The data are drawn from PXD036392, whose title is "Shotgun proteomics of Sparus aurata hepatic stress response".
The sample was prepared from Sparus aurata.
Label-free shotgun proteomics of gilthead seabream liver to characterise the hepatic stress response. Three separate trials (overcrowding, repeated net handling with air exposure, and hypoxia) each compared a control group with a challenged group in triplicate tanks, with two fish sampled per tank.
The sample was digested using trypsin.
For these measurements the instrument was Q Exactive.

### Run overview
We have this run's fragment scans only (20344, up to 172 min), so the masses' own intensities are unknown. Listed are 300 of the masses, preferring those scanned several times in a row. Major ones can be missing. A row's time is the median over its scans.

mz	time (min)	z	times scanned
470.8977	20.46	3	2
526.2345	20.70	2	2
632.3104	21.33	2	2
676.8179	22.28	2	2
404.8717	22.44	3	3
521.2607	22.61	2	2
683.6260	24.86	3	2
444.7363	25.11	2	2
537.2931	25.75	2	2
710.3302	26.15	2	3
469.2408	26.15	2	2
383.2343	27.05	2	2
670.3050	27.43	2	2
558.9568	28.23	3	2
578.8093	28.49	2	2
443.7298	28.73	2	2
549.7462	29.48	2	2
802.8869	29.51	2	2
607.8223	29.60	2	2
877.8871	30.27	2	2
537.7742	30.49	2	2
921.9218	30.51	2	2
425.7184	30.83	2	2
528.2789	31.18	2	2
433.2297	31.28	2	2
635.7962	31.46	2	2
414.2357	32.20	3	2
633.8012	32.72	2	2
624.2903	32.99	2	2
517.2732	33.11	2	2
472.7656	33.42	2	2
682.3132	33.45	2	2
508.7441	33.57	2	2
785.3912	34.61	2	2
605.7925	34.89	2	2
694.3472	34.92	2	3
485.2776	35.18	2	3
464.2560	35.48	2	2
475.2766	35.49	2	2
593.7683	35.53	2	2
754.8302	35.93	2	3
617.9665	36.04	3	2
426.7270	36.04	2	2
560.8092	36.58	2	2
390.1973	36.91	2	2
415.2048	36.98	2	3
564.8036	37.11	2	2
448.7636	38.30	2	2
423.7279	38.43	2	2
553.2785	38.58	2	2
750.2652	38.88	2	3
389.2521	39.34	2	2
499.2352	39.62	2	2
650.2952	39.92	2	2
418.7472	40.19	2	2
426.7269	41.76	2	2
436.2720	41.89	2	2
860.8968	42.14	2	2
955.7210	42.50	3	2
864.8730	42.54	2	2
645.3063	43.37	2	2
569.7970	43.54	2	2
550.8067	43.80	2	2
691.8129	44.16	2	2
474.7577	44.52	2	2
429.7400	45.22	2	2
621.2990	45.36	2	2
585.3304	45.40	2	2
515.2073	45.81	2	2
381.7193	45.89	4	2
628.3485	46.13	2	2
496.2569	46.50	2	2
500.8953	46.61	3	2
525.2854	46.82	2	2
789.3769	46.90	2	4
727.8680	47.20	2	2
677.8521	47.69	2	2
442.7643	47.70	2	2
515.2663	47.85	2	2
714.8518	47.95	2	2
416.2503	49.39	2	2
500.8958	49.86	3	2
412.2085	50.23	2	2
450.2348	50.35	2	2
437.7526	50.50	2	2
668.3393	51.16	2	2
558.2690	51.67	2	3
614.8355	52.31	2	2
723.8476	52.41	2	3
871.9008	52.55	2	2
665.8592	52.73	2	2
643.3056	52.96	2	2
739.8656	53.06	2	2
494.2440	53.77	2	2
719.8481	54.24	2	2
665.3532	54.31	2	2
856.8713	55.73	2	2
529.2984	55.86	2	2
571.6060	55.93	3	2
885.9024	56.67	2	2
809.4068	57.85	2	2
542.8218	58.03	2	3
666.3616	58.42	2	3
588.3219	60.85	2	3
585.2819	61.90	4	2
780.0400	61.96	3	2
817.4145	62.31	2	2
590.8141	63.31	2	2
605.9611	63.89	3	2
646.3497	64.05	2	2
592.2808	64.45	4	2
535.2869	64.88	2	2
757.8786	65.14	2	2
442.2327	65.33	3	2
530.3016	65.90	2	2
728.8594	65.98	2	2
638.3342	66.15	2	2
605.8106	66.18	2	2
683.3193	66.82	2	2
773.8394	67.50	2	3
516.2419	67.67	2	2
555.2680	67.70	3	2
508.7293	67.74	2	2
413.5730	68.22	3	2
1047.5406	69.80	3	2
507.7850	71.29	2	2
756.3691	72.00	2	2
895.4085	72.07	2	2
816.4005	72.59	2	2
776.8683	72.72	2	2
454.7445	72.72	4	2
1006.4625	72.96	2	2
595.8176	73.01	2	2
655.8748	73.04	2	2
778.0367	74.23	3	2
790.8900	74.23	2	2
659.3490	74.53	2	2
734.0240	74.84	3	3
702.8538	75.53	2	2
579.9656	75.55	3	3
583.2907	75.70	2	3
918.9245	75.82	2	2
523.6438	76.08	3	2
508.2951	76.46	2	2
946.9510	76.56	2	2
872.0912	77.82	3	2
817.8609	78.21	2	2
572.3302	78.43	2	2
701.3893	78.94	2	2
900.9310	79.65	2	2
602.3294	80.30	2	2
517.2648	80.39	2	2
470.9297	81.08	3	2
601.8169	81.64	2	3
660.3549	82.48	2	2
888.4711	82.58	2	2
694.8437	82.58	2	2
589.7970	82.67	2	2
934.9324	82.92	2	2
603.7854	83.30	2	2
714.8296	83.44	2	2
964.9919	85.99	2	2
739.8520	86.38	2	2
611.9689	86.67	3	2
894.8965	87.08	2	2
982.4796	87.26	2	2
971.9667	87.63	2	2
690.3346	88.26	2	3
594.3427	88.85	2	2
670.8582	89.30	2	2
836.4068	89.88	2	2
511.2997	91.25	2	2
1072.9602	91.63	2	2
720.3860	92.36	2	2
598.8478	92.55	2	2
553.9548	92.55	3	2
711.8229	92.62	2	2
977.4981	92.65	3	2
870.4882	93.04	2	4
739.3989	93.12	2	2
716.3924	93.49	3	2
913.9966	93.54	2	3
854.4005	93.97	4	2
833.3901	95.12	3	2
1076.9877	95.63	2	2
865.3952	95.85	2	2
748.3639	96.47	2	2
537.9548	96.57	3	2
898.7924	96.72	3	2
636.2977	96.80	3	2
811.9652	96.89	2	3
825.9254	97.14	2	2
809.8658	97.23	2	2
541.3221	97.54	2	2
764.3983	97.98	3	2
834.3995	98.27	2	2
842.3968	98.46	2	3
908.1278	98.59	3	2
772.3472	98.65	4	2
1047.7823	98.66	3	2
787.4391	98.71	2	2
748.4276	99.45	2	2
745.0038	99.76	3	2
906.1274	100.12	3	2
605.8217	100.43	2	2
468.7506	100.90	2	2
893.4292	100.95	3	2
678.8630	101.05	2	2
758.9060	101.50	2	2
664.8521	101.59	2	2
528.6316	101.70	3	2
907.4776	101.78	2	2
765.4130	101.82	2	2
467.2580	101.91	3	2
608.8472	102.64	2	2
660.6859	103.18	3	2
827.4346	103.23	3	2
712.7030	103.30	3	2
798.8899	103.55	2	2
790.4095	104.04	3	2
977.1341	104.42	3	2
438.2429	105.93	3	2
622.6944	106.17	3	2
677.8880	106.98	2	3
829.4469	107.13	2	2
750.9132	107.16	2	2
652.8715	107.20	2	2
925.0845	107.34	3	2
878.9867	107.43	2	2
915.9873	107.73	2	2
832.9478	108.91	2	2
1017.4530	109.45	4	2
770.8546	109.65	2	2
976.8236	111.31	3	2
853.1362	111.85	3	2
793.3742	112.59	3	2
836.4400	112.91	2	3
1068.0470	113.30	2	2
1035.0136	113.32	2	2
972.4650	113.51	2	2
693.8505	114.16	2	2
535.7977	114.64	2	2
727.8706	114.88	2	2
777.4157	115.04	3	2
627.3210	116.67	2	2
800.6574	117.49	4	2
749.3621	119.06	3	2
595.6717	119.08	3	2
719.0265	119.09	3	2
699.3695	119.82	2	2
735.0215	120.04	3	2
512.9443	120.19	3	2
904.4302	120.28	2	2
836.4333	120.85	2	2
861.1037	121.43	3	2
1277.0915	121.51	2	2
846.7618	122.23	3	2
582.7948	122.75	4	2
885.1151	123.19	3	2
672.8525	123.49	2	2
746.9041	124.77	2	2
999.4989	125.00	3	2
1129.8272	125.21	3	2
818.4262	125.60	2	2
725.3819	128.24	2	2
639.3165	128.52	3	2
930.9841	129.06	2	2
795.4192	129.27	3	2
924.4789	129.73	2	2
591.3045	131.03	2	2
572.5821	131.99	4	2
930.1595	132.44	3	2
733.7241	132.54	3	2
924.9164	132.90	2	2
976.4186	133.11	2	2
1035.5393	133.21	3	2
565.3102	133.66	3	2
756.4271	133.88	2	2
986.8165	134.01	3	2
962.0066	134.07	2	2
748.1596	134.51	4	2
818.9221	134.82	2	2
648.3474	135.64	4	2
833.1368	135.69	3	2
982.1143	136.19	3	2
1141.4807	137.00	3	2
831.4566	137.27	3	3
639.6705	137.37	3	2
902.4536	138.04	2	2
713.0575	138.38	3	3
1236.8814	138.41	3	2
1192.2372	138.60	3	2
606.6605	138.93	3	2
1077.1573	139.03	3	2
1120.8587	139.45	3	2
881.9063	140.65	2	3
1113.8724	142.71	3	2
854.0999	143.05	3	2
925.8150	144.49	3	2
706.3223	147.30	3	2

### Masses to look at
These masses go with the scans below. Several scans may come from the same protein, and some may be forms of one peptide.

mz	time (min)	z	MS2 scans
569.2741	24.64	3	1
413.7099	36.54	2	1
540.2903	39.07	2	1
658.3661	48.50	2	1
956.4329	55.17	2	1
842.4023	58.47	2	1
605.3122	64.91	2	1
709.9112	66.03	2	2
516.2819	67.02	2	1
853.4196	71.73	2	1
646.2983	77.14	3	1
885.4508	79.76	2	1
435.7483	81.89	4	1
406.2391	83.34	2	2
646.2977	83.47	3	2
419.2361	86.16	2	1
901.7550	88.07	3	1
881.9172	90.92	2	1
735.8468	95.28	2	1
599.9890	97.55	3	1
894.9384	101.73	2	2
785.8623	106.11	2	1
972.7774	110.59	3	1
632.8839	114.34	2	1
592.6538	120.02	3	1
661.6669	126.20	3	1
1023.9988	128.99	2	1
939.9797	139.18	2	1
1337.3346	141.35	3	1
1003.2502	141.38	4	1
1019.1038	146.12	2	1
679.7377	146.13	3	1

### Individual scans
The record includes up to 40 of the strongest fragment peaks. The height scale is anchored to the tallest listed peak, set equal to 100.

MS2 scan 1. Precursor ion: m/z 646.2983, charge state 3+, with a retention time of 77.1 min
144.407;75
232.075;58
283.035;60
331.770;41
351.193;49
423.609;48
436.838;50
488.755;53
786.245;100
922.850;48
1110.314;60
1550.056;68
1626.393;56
Top candidate: AC[Carbamidomethyl]VNEYLSWQHM[Oxidation]NLR
Confidence: tentative, 60%
Annotation:
ion	m/z
b2	232.075

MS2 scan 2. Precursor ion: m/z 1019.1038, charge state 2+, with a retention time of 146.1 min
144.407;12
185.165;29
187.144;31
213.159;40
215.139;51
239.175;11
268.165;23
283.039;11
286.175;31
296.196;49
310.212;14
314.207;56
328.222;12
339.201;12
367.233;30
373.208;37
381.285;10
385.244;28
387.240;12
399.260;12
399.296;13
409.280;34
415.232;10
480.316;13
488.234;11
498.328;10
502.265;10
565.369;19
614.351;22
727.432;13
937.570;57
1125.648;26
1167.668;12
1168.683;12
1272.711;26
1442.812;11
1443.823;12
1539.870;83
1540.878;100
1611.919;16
Top candidate: VITIAPGLFSTPLLAGLPEK
Confidence: confident, 99%
Annotation:
ion	m/z
y3	373.208
y6	614.351
y7	727.432
y9	937.570
y11	1125.648
y12	1272.711
y14	1442.812
y15	1539.870
b2	213.159
b3	314.207
b5	498.328
b3-H2O	296.196
b4-H2O	409.280
b5-H2O	480.316
a2	185.165
internal IT-CO	187.144
internal IT	215.139
internal PGL	268.165
internal TIA	286.175
internal ITI-H2O	310.212
internal ITI	328.222
internal IAPG	339.201
internal ITIA	399.260
internal PGLF	415.232
internal PGLFS	502.265
internal PLLAGL	565.369
y14 isotope	1443.823
y15 isotope	1540.878

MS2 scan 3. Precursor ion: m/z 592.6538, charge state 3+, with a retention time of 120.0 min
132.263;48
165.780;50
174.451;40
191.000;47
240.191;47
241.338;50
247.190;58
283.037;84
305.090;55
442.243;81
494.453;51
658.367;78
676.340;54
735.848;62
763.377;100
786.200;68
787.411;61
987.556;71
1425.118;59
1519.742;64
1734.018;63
Top candidate: HLPGPGVELLSC[Carbamidomethyl]DLLR
Confidence: fairly confident, 90%
Annotation:
ion	m/z
y5	676.340
y6	763.377
b7	658.367
b8	787.411

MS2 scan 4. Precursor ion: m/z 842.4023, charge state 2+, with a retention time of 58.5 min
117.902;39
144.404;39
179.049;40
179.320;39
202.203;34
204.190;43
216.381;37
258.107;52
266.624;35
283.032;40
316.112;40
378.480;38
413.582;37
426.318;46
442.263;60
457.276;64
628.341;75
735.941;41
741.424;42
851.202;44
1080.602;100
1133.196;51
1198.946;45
Top candidate: GEEQC[Carbamidomethyl]PELIGNPVNK
Confidence: fairly confident, 90%
Annotation:
ion	m/z
y4	457.276
y6	628.341
y7	741.424
y10	1080.602
b3	316.112

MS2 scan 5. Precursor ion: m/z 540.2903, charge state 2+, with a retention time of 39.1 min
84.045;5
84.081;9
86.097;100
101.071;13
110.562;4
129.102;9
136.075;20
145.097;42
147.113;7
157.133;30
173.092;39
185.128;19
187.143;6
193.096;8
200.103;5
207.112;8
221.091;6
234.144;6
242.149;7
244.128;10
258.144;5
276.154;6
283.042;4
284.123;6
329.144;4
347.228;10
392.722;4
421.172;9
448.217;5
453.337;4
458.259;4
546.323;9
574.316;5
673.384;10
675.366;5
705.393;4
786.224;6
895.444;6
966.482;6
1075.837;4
Top candidate: IAGYEAQLSK
Confidence: confident, 99%
Annotation:
ion	m/z
y1	147.113
y2	234.144
y3	347.228
y5	546.323
y6	675.366
y8	895.444
y9	966.482
b2	185.128
b3	242.149
y1-H2O	129.102
y4-NH3	458.259
a2	157.133
internal GY-CO	193.096
internal AQ	200.103
internal GY	221.091
internal EAQ	329.144
internal AGYE	421.172
imm(E-H2O)	84.045
imm(K-NH3)	84.081
imm(L/I)	86.097
imm(Q)	101.071
imm(Y)	136.075

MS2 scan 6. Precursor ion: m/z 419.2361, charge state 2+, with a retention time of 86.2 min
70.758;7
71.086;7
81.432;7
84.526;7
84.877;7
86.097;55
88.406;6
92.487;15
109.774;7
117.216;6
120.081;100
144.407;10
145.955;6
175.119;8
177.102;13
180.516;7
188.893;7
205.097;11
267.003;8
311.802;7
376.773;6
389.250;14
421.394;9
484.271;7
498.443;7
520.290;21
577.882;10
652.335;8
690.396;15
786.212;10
Top candidate: FGLMTLR
Confidence: fairly confident, 95%
Annotation:
ion	m/z
y1	175.119
y3	389.250
y4	520.290
y6	690.396
b2	205.097
a2	177.102
imm(L/I)	86.097
imm(F)	120.081

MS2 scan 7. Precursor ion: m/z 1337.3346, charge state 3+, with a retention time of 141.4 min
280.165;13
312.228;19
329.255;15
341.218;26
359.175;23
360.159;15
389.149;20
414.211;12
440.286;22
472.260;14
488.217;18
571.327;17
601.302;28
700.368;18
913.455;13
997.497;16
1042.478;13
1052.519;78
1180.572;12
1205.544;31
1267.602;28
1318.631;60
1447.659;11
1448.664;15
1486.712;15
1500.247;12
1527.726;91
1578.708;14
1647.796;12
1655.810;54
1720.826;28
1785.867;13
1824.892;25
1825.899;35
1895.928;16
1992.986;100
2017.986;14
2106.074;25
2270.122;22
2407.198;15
Top candidate: VLVQMEPSESYEVIHYIPAPSLPYSQPGSC[Carbamidomethyl]YTLVR
Confidence: fairly confident, 90%
Annotation:
ion	m/z
y9	1052.519
y10	1180.572
y11	1267.602
y13	1527.726
y16	1824.892
y17	1895.928
y18	1992.986
y19	2106.074
y29(2+)	1655.810
b3	312.228
b4	440.286
b5	571.327
b6	700.368
b17	2017.986
internal LVQ	341.218
internal VQM	359.175
internal QME	389.149
internal IHY	414.211
internal LVQM	472.260
internal VQME	488.217
y16 isotope	1825.899

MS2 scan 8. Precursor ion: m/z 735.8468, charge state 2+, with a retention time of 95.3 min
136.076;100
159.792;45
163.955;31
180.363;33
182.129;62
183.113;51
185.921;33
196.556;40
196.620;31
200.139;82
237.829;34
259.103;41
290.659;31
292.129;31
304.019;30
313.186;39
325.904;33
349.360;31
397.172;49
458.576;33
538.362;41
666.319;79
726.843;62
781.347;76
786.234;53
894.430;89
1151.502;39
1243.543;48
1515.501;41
Top candidate: QVADYLDEFQSR
Confidence: fairly confident, 90%
Annotation:
ion	m/z
y5	666.319
y6	781.347
y7	894.430
y10	1243.543
b4-NH3	397.172
a2	200.139
precursor-H2O(2+)	726.843
imm(Y)	136.076

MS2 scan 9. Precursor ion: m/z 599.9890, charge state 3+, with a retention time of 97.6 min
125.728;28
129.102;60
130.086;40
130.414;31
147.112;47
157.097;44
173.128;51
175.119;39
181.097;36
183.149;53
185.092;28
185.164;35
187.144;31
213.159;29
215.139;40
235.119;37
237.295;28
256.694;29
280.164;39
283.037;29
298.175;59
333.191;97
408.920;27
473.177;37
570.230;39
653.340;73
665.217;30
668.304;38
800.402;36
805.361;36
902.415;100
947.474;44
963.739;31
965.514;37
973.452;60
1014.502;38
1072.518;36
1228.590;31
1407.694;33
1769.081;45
Top candidate: LPTVTTIVAPHGYDWK
Confidence: fairly confident, 90%
Annotation:
ion	m/z
y1	147.112
y2	333.191
y5	668.304
y6	805.361
y7	902.415
y8	973.452
y9	1072.518
y1-H2O	129.102
y1-NH3	130.086
a2	183.149
internal PTV-H2O	280.164
internal PTV	298.175
internal HGYD	473.177
internal PHGYD	570.230

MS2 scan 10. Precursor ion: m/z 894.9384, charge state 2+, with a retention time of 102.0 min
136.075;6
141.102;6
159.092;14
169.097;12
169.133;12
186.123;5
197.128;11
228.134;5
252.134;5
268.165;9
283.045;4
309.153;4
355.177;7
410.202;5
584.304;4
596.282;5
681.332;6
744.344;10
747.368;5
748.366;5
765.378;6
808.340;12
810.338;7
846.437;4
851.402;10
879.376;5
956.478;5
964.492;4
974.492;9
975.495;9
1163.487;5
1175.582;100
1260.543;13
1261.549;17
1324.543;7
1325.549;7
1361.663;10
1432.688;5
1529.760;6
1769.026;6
Top candidate: TSAPAWPNLSSVC[Carbamidomethyl]VSGR
Confidence: fairly confident, 90%
Annotation:
ion	m/z
y8	851.402
y9	964.492
y11	1175.582
y12	1361.663
y12(2+)	681.332
y13	1432.688
y14	1529.760
y14(2+)	765.378
b5-H2O	410.202
b6-H2O	596.282
internal AP-CO	141.102
internal AP	169.097
internal NL	228.134
internal PAW	355.177
imm(W)	159.092

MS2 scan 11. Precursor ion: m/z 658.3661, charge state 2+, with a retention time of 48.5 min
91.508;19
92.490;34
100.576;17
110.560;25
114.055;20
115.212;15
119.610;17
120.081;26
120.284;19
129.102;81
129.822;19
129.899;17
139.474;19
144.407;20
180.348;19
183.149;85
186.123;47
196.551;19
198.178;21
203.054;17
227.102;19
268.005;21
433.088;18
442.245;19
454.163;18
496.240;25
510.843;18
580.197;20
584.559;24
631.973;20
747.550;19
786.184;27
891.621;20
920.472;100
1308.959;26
Top candidate: GKPIPEVVDAYK
Confidence: fairly confident, 90%
Annotation:
ion	m/z
y4	496.240
y8	920.472
b2	186.123
y1-H2O	129.102

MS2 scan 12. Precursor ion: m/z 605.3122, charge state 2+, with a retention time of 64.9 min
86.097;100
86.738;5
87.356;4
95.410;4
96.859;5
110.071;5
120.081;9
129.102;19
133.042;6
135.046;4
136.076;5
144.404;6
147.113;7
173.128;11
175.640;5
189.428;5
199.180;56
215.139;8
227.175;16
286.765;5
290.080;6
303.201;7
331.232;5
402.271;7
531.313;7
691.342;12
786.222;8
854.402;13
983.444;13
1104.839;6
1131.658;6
Top candidate: LLEYC[Carbamidomethyl]EVGVK
Confidence: confident, 99%
Annotation:
ion	m/z
y1	147.113
y3	303.201
y4	402.271
y5	531.313
y6	691.342
y7	854.402
y8	983.444
b2	227.175
y1-H2O	129.102
a2	199.180
internal C[Carbamidomethyl]E	290.080
imm(L/I)	86.097
imm(C(cam))	133.042
imm(Y)	136.076

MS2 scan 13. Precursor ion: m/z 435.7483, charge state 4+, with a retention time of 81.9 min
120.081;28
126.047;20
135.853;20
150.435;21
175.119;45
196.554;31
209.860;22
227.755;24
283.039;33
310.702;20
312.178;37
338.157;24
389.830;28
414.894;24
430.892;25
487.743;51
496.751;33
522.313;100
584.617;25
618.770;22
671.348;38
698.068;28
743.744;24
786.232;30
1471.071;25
Top candidate: HGSIIYHPSILPLHR
Confidence: fairly confident, 90%
Annotation:
ion	m/z
y1	175.119
y2	312.178
y4	522.313
b6	671.348
b9(2+)	496.751
b9-H2O(2+)	487.743

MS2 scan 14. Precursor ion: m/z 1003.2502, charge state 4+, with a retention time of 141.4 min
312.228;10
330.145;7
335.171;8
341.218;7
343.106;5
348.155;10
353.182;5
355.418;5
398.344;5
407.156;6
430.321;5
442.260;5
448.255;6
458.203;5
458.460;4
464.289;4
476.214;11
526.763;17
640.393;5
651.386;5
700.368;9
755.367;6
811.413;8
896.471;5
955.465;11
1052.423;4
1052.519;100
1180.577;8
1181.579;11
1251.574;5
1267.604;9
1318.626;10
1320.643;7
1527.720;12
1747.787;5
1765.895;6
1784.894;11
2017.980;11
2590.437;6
The same neutral mass as scan 7, in a different charge state and at about the same time. Recurring here: that scan's b3, b6, b17, y9, y10, y11 and y13.
Top candidate: VLVQMEPSESYEVIHYIPAPSLPYSQPGSC[Carbamidomethyl]YTLVR
Confidence: fairly confident, 90%
Annotation:
ion	m/z
y5	651.386
y6	811.413
y8	955.465
y9	1052.519
y9(2+)	526.763
y10	1180.577
y11	1267.604
y13	1527.720
b3	312.228
b6	700.368
b17	2017.980
y13-H2O(2+)	755.367
internal PYS-H2O	330.145
internal LVQ	341.218
internal PYS	348.155
internal PAPS	353.182
internal PYSQ	476.214
y10 isotope	1181.579

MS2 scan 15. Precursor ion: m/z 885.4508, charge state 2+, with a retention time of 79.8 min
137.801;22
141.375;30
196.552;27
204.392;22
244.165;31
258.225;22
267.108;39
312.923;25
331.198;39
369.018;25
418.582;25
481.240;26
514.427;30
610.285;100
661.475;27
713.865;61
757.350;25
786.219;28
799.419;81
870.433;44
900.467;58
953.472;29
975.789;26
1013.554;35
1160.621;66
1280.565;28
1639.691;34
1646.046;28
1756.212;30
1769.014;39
Top candidate: LTEHEFLTPLEESPK
Confidence: confident, 99%
Annotation:
ion	m/z
y2	244.165
y3	331.198
y7	799.419
y8	900.467
y9	1013.554
y10	1160.621
y12(2+)	713.865
b4	481.240
b5	610.285
b6	757.350
b7	870.433
b8-H2O	953.472
internal EH	267.108

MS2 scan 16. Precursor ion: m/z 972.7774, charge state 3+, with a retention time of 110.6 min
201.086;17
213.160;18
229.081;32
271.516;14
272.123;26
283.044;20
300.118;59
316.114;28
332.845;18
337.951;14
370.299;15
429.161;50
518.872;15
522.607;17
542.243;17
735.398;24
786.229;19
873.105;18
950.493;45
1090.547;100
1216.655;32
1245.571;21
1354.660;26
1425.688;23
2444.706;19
Top candidate: [Acetyl]-ADAELDFQTGDAGASATYPMQC[Carbamidomethyl]SALRK
Confidence: fairly confident, 90%
Annotation:
ion	m/z
y9	1090.547
y11	1354.660
y12	1425.688
b2	229.081
b3	300.118
b4	429.161
b5	542.243
a2	201.086
a3	272.123
internal DAE	316.114

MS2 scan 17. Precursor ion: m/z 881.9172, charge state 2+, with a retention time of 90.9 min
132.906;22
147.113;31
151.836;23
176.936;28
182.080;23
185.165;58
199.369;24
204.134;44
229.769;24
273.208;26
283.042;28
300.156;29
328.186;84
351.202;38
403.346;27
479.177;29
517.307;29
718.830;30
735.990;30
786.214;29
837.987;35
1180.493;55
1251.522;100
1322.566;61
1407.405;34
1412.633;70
Top candidate: LVDLAAGQQYSEDFGK plus a sodium ion in place of a proton (+21.982 Da), site not determined
Confidence: tentative, 40%
Annotation:
ion	m/z
y1	147.113
y2	204.134
y3	351.202
y10	1180.493
y11	1251.522
y12	1322.566
b3	328.186
b13	1412.633
a2	185.165
internal DLA	300.156

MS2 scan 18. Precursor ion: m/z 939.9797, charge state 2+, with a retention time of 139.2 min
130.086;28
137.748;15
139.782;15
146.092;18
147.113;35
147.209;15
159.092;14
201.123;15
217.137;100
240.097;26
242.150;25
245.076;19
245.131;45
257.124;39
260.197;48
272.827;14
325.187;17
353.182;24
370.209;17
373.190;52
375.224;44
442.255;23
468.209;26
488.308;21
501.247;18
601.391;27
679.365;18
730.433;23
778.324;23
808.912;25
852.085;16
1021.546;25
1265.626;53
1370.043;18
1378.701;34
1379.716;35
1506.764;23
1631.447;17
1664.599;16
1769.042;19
Top candidate: MLQQLDEYQELLDIK
Confidence: confident, 99%
Annotation:
ion	m/z
y1	147.113
y2	260.197
y3	375.224
y4	488.308
y5	601.391
y6	730.433
y8	1021.546
y10	1265.626
y11	1378.701
y12	1506.764
b2	245.131
b3	373.190
b4	501.247
y1-NH3	130.086
y13-H2O(2+)	808.912
a2	217.137
internal LQ	242.150
internal DE	245.076
internal QQ	257.124
internal LQQ	370.209
y11 isotope	1379.716

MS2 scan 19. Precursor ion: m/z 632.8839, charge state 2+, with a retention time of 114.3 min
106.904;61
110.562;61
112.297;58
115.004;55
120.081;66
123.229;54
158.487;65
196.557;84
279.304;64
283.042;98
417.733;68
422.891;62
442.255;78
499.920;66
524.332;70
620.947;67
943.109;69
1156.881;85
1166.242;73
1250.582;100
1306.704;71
Top candidate: RLSAKNALVHR
Confidence: tentative, 60%
Annotation:
ion	m/z
y4	524.332

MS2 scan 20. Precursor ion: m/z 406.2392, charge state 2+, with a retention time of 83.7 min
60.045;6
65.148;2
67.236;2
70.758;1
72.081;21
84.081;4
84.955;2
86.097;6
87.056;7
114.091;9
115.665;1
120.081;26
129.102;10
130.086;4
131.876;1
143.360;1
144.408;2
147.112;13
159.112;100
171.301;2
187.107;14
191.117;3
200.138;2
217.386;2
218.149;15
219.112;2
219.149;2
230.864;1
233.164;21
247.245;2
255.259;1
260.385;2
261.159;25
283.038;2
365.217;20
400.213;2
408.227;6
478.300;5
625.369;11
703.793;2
Top candidate: SVFLFAK
Confidence: fairly confident, 95%
Annotation:
ion	m/z
y1	147.112
y2	218.149
y3	365.217
y4	478.300
y5	625.369
b2	187.107
y1-H2O	129.102
y1-NH3	130.086
y2-H2O	200.138
a1	60.045
a2	159.112
internal FA-CO	191.117
internal FA	219.112
internal FL-CO	233.164
internal FL	261.159
internal FLF	408.227
imm(V)	72.081
imm(K-NH3)	84.081
imm(L/I)	86.097
imm(F)	120.081

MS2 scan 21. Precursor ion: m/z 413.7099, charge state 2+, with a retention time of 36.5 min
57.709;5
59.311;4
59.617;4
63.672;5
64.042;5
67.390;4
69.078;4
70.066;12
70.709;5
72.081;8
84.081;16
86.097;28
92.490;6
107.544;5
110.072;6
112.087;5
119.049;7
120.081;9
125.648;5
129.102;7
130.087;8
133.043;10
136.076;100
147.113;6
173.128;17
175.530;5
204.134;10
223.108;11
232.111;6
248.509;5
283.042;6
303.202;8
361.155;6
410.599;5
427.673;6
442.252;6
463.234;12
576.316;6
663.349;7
Top candidate: YSIC[Carbamidomethyl]VGK
Confidence: confident, 99%
Annotation:
ion	m/z
y1	147.113
y2	204.134
y3	303.202
y4	463.234
y5	576.316
y6	663.349
y1-H2O	129.102
y1-NH3	130.087
a2	223.108
internal SIC[Carbamidomethyl]	361.155
imm(V)	72.081
imm(K-NH3)	84.081
imm(L/I)	86.097
imm(C(cam))	133.043
imm(Y)	136.076

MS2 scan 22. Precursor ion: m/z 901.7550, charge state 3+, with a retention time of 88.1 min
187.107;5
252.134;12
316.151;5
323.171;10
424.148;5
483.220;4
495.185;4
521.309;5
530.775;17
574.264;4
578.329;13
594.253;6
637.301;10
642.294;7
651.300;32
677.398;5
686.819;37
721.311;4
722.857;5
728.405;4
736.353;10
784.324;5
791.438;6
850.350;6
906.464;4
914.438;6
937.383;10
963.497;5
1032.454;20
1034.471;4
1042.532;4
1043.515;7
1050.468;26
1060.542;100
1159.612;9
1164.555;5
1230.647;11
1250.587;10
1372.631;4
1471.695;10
Top candidate: not identified

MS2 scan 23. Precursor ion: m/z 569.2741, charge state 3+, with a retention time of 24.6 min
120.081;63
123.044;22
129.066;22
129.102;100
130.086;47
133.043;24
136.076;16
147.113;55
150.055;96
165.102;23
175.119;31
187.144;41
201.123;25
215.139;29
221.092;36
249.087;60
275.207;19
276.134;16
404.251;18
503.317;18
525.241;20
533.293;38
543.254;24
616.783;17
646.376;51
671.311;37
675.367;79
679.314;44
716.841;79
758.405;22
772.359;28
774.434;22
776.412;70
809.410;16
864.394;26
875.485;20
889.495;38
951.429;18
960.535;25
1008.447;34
Top candidate: ERQEQC[Carbamidomethyl]TQLEASVK
Confidence: fairly confident, 90%
Annotation:
ion	m/z
y1	147.113
y4	404.251
y5	533.293
y6	646.376
y7	774.434
y8	875.485
b4	543.254
b5	671.311
y1-H2O	129.102
y1-NH3	130.086
b4-H2O	525.241
imm(C(cam))	133.043
Looks chimeric with: MGSGGAGGQFDR (2+, m/z 570.25): y1 175.119, y6 679.314, y9 864.394, y10 951.429, y11 1008.447

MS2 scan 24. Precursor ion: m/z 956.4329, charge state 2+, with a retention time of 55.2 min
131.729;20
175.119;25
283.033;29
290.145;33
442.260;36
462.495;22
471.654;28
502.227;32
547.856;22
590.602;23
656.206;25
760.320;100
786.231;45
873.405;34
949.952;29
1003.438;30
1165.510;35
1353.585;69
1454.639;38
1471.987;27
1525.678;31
Top candidate: IDSAATSTYEIGNSPDDR
Confidence: confident, 99%
Annotation:
ion	m/z
y1	175.119
y2	290.145
y4	502.227
y7	760.320
y8	873.405
y10	1165.510
y12	1353.585
y13	1454.639
y14	1525.678

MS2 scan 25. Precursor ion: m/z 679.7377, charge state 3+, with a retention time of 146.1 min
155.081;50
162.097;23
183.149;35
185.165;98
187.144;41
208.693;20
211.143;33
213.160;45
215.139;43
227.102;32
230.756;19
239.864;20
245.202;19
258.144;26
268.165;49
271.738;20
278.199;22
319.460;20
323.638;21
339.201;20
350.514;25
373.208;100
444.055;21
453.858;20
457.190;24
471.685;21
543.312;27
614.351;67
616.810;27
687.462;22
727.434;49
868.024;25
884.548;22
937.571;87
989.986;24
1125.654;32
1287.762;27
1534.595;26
Same neutral mass as scan 2, at another charge and at about the same time. Shared peaks include that scan's b2, y3, y6, y7, y9 and y11.
Top candidate: VITIAPGLFSTPLLAGLPEK
Confidence: fairly confident, 90%
Annotation:
ion	m/z
y3	373.208
y5	543.312
y6	614.351
y7	727.434
y9	937.571
y11	1125.654
b2	213.160
y2-H2O	258.144
a2	185.165
internal PG	155.081
internal PL-CO	183.149
internal IT-CO	187.144
internal PL	211.143
internal IT	215.139
internal PE	227.102
internal PGL	268.165
internal IAPG	339.201

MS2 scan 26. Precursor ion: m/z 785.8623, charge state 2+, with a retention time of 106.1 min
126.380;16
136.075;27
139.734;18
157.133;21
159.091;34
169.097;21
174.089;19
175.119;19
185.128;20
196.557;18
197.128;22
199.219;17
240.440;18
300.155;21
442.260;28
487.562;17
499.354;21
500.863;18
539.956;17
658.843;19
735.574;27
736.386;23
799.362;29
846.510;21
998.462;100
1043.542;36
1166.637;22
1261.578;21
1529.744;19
Top candidate: LADSWGAAFMESSAK
Confidence: leaning, 80%
Annotation:
ion	m/z
y7	799.362
y10	998.462
b2	185.128
b3	300.155
a2	157.133
imm(W)	159.091

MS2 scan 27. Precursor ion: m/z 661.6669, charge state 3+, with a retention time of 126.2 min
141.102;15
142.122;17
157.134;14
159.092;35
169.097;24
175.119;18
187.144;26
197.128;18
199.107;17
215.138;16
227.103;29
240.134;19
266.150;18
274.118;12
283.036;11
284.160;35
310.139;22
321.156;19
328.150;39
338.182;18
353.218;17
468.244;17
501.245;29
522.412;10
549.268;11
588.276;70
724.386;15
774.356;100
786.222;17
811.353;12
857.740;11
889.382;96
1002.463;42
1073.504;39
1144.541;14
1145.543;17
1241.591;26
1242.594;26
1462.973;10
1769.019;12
Top candidate: LTSLPETPAAIDWSYYR
Confidence: confident, 99%
Annotation:
ion	m/z
y1	175.119
y2	338.182
y3	501.245
y4	588.276
y5	774.356
y6	889.382
y7	1002.463
y8	1073.504
y9	1144.541
y10	1241.591
b2	215.138
y2-NH3	321.156
b2-H2O	197.128
b3-H2O	284.160
b7-H2O	724.386
a2	187.144
internal PA-CO	141.102
internal PA	169.097
internal TP	199.107
internal PE	227.103
internal PAA	240.134
internal WS	274.118
internal PET-H2O	310.139
internal PET	328.150
internal PAAI	353.218
internal PAAID	468.244
imm(W)	159.092
y9 isotope	1145.543
y10 isotope	1242.594

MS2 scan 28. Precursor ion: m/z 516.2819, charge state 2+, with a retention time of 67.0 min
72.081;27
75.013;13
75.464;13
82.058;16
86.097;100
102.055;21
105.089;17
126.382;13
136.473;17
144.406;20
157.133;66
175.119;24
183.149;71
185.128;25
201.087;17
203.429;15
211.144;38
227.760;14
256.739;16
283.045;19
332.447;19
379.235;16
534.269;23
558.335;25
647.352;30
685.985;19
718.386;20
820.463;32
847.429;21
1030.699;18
Top candidate: LAEALVEMR
Confidence: confident, 99%
Annotation:
ion	m/z
y1	175.119
y4	534.269
y5	647.352
y6	718.386
y7	847.429
b2	185.128
a2	157.133
internal AE	201.087
imm(V)	72.081
imm(L/I)	86.097
imm(E)	102.055

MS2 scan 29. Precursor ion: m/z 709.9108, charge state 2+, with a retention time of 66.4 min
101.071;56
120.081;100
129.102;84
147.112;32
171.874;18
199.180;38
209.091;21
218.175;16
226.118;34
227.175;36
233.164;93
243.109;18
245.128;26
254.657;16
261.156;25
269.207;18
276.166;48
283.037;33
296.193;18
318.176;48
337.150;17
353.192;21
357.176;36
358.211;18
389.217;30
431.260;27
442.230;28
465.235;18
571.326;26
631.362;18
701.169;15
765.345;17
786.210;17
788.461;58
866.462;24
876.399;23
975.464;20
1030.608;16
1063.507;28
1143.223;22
Top candidate: FLQNKPFIIGNK
Confidence: confident, 99%
Annotation:
ion	m/z
y1	147.112
y3	318.176
y4	431.260
y7	788.461
y9	1030.608
b2	261.156
b3	389.217
b5	631.362
y1-H2O	129.102
b10-NH3(2+)	571.326
a2	233.164
internal PFI	358.211
imm(Q)	101.071
imm(F)	120.081

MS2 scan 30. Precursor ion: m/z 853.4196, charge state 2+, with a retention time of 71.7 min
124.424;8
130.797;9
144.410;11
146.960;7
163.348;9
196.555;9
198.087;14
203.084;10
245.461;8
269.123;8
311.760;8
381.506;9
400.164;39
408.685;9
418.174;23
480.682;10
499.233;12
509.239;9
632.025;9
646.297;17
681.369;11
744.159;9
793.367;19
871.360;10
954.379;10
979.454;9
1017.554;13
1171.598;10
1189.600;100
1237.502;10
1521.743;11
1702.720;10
Top candidate: MANTVPLSVFHC[Carbamidomethyl]TTK
Confidence: confident, 99%
Annotation:
ion	m/z
y4	509.239
y5	646.297
y6	793.367
y8	979.454
y10	1189.600
b2	203.084
b4	418.174
y10-H2O	1171.598
b4-H2O	400.164
b5-H2O	499.233
internal PLSVFH	681.369

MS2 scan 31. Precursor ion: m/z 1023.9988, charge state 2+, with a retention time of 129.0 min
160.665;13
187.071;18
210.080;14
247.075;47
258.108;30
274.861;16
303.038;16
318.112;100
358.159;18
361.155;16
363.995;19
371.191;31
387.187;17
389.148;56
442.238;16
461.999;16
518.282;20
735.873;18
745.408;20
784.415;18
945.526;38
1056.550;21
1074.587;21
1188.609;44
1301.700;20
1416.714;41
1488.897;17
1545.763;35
Top candidate: MDAAIEDLN[Deamidated]QSLNLLEEK
Confidence: fairly confident, 90%
Runners-up: MDAAIEDLNQ[Deamidated]SLNLLEEK, doubtful, 5%
Annotation, taking the likeliest candidate:
ion	m/z
y4	518.282
y6	745.408
y8	945.526
y10	1188.609
y11	1301.700
y12	1416.714
y13	1545.763
b2	247.075
b3	318.112
b4	389.148
y3-H2O	387.187
y9-NH3	1056.550
a4	361.155
internal DA	187.071
internal DAA	258.108
internal IED	358.159
internal DAAI	371.191

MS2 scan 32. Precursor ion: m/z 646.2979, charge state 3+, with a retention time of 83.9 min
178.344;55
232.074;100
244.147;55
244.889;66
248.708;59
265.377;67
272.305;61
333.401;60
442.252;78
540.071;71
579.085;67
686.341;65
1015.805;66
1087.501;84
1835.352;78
Top candidate: AC[Carbamidomethyl]VNEYLSWQHM[Oxidation]NLR
Confidence: tentative, 60%
Annotation:
ion	m/z
y5	686.341
y8	1087.501
b2	232.074

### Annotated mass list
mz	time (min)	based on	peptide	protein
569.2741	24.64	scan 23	ERQEQC[Carbamidomethyl]TQLEASVK	EEA1
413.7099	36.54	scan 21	YSIC[Carbamidomethyl]VGK	Profilin (A0A671WUP5)
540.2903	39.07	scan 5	IAGYEAQLSK	ATP synthase subunit d, mitochondrial (A0A671TY78)
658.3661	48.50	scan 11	GKPIPEVVDAYK	ALDH1L2
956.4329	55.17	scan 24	IDSAATSTYEIGNSPDDR	ACP1
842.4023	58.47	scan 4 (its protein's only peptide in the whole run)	GEEQC[Carbamidomethyl]PELIGNPVNK	GCLC (rests on one peptide)
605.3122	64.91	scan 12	LLEYC[Carbamidomethyl]EVGVK	ALDH1L2
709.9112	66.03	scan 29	FLQNKPFIIGNK	gstt1a
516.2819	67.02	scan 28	LAEALVEMR	LMNA
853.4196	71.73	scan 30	MANTVPLSVFHC[Carbamidomethyl]TTK	Cytochrome P450, family 2, subfamily X, polypeptide 9 (A0A671VJ39)
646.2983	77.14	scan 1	AC[Carbamidomethyl]VNEYLSWQHM[Oxidation]NLR (uncertain)	gstt1a, if the peptide is right
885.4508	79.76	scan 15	LTEHEFLTPLEESPK	ARHGDIA
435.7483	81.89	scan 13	HGSIIYHPSILPLHR	ALDH1L2
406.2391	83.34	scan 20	SVFLFAK	gstt1a
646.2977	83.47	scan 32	AC[Carbamidomethyl]VNEYLSWQHM[Oxidation]NLR (uncertain)	gstt1a, if the peptide is right
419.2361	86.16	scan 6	FGLMTLR	Cytochrome P450, family 2, subfamily X, polypeptide 9 (A0A671VJ39)
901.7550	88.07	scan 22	unassigned	-
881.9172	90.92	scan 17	LVDLAAGQQYSEDFGK + a sodium ion in place of a proton (+21.982 Da) (site open) (only a guess)	gstt1a, if the peptide is right
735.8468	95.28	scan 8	QVADYLDEFQSR	Apolipoprotein Ea (A0A671Z2J6)
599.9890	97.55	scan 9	LPTVTTIVAPHGYDWK	AGXT
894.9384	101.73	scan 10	TSAPAWPNLSSVC[Carbamidomethyl]VSGR	TKFC
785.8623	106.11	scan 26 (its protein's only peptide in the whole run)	LADSWGAAFMESSAK (uncertain)	rhebl1, if the peptide is right (rests on one peptide)
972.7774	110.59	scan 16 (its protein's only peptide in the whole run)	[Acetyl]-ADAELDFQTGDAGASATYPMQC[Carbamidomethyl]SALRK	EIF5A (rests on one peptide)
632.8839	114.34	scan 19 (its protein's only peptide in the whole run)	RLSAKNALVHR (uncertain)	CDK2, if the peptide is right (rests on one peptide)
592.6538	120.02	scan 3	HLPGPGVELLSC[Carbamidomethyl]DLLR	PGAM5
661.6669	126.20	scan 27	LTSLPETPAAIDWSYYR	ATP synthase subunit d, mitochondrial (A0A671TY78)
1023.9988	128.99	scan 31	MDAAIEDLN[Deamidated]QSLNLLEEK (site uncertain)	gstt1a
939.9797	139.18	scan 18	MLQQLDEYQELLDIK	LMNA
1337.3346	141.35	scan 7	VLVQMEPSESYEVIHYIPAPSLPYSQPGSC[Carbamidomethyl]YTLVR	COPG2
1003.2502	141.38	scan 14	VLVQMEPSESYEVIHYIPAPSLPYSQPGSC[Carbamidomethyl]YTLVR	COPG2
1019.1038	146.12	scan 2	VITIAPGLFSTPLLAGLPEK	HSD17B10
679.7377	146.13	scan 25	VITIAPGLFSTPLLAGLPEK	HSD17B10

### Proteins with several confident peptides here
- Scans 5 and 27: 2 peptides of ATP synthase subunit d, mitochondrial (LOC115584057, A0A671TY78). These scans cover residues 65-81 and 135-144 of its 184 residues.
- Scans 6 and 30: 2 peptides of Cytochrome P450, family 2, subfamily X, polypeptide 9 (LOC115586055, A0A671VJ39). These scans cover residues 130-136 and 363-377 of its 494 residues.
- Scans 11, 12 and 13: 3 peptides of 10-formyltetrahydrofolate dehydrogenase (ALDH1L2, A0A671WGF7). These scans cover residues 85-96, 122-136 and 779-788 of its 923 residues.
- Scans 18 and 28: 2 peptides of Lamin A (LMNA, A0A671W445). These scans cover residues 234-242 and 345-359 of its 651 residues.
- Scans 20, 29 and 31: 3 peptides of glutathione transferase (gstt1a, A0A671X715). These scans cover residues 54-60 and 173-202 of its 282 residues. Scans 1, 17 and 32 may belong here too.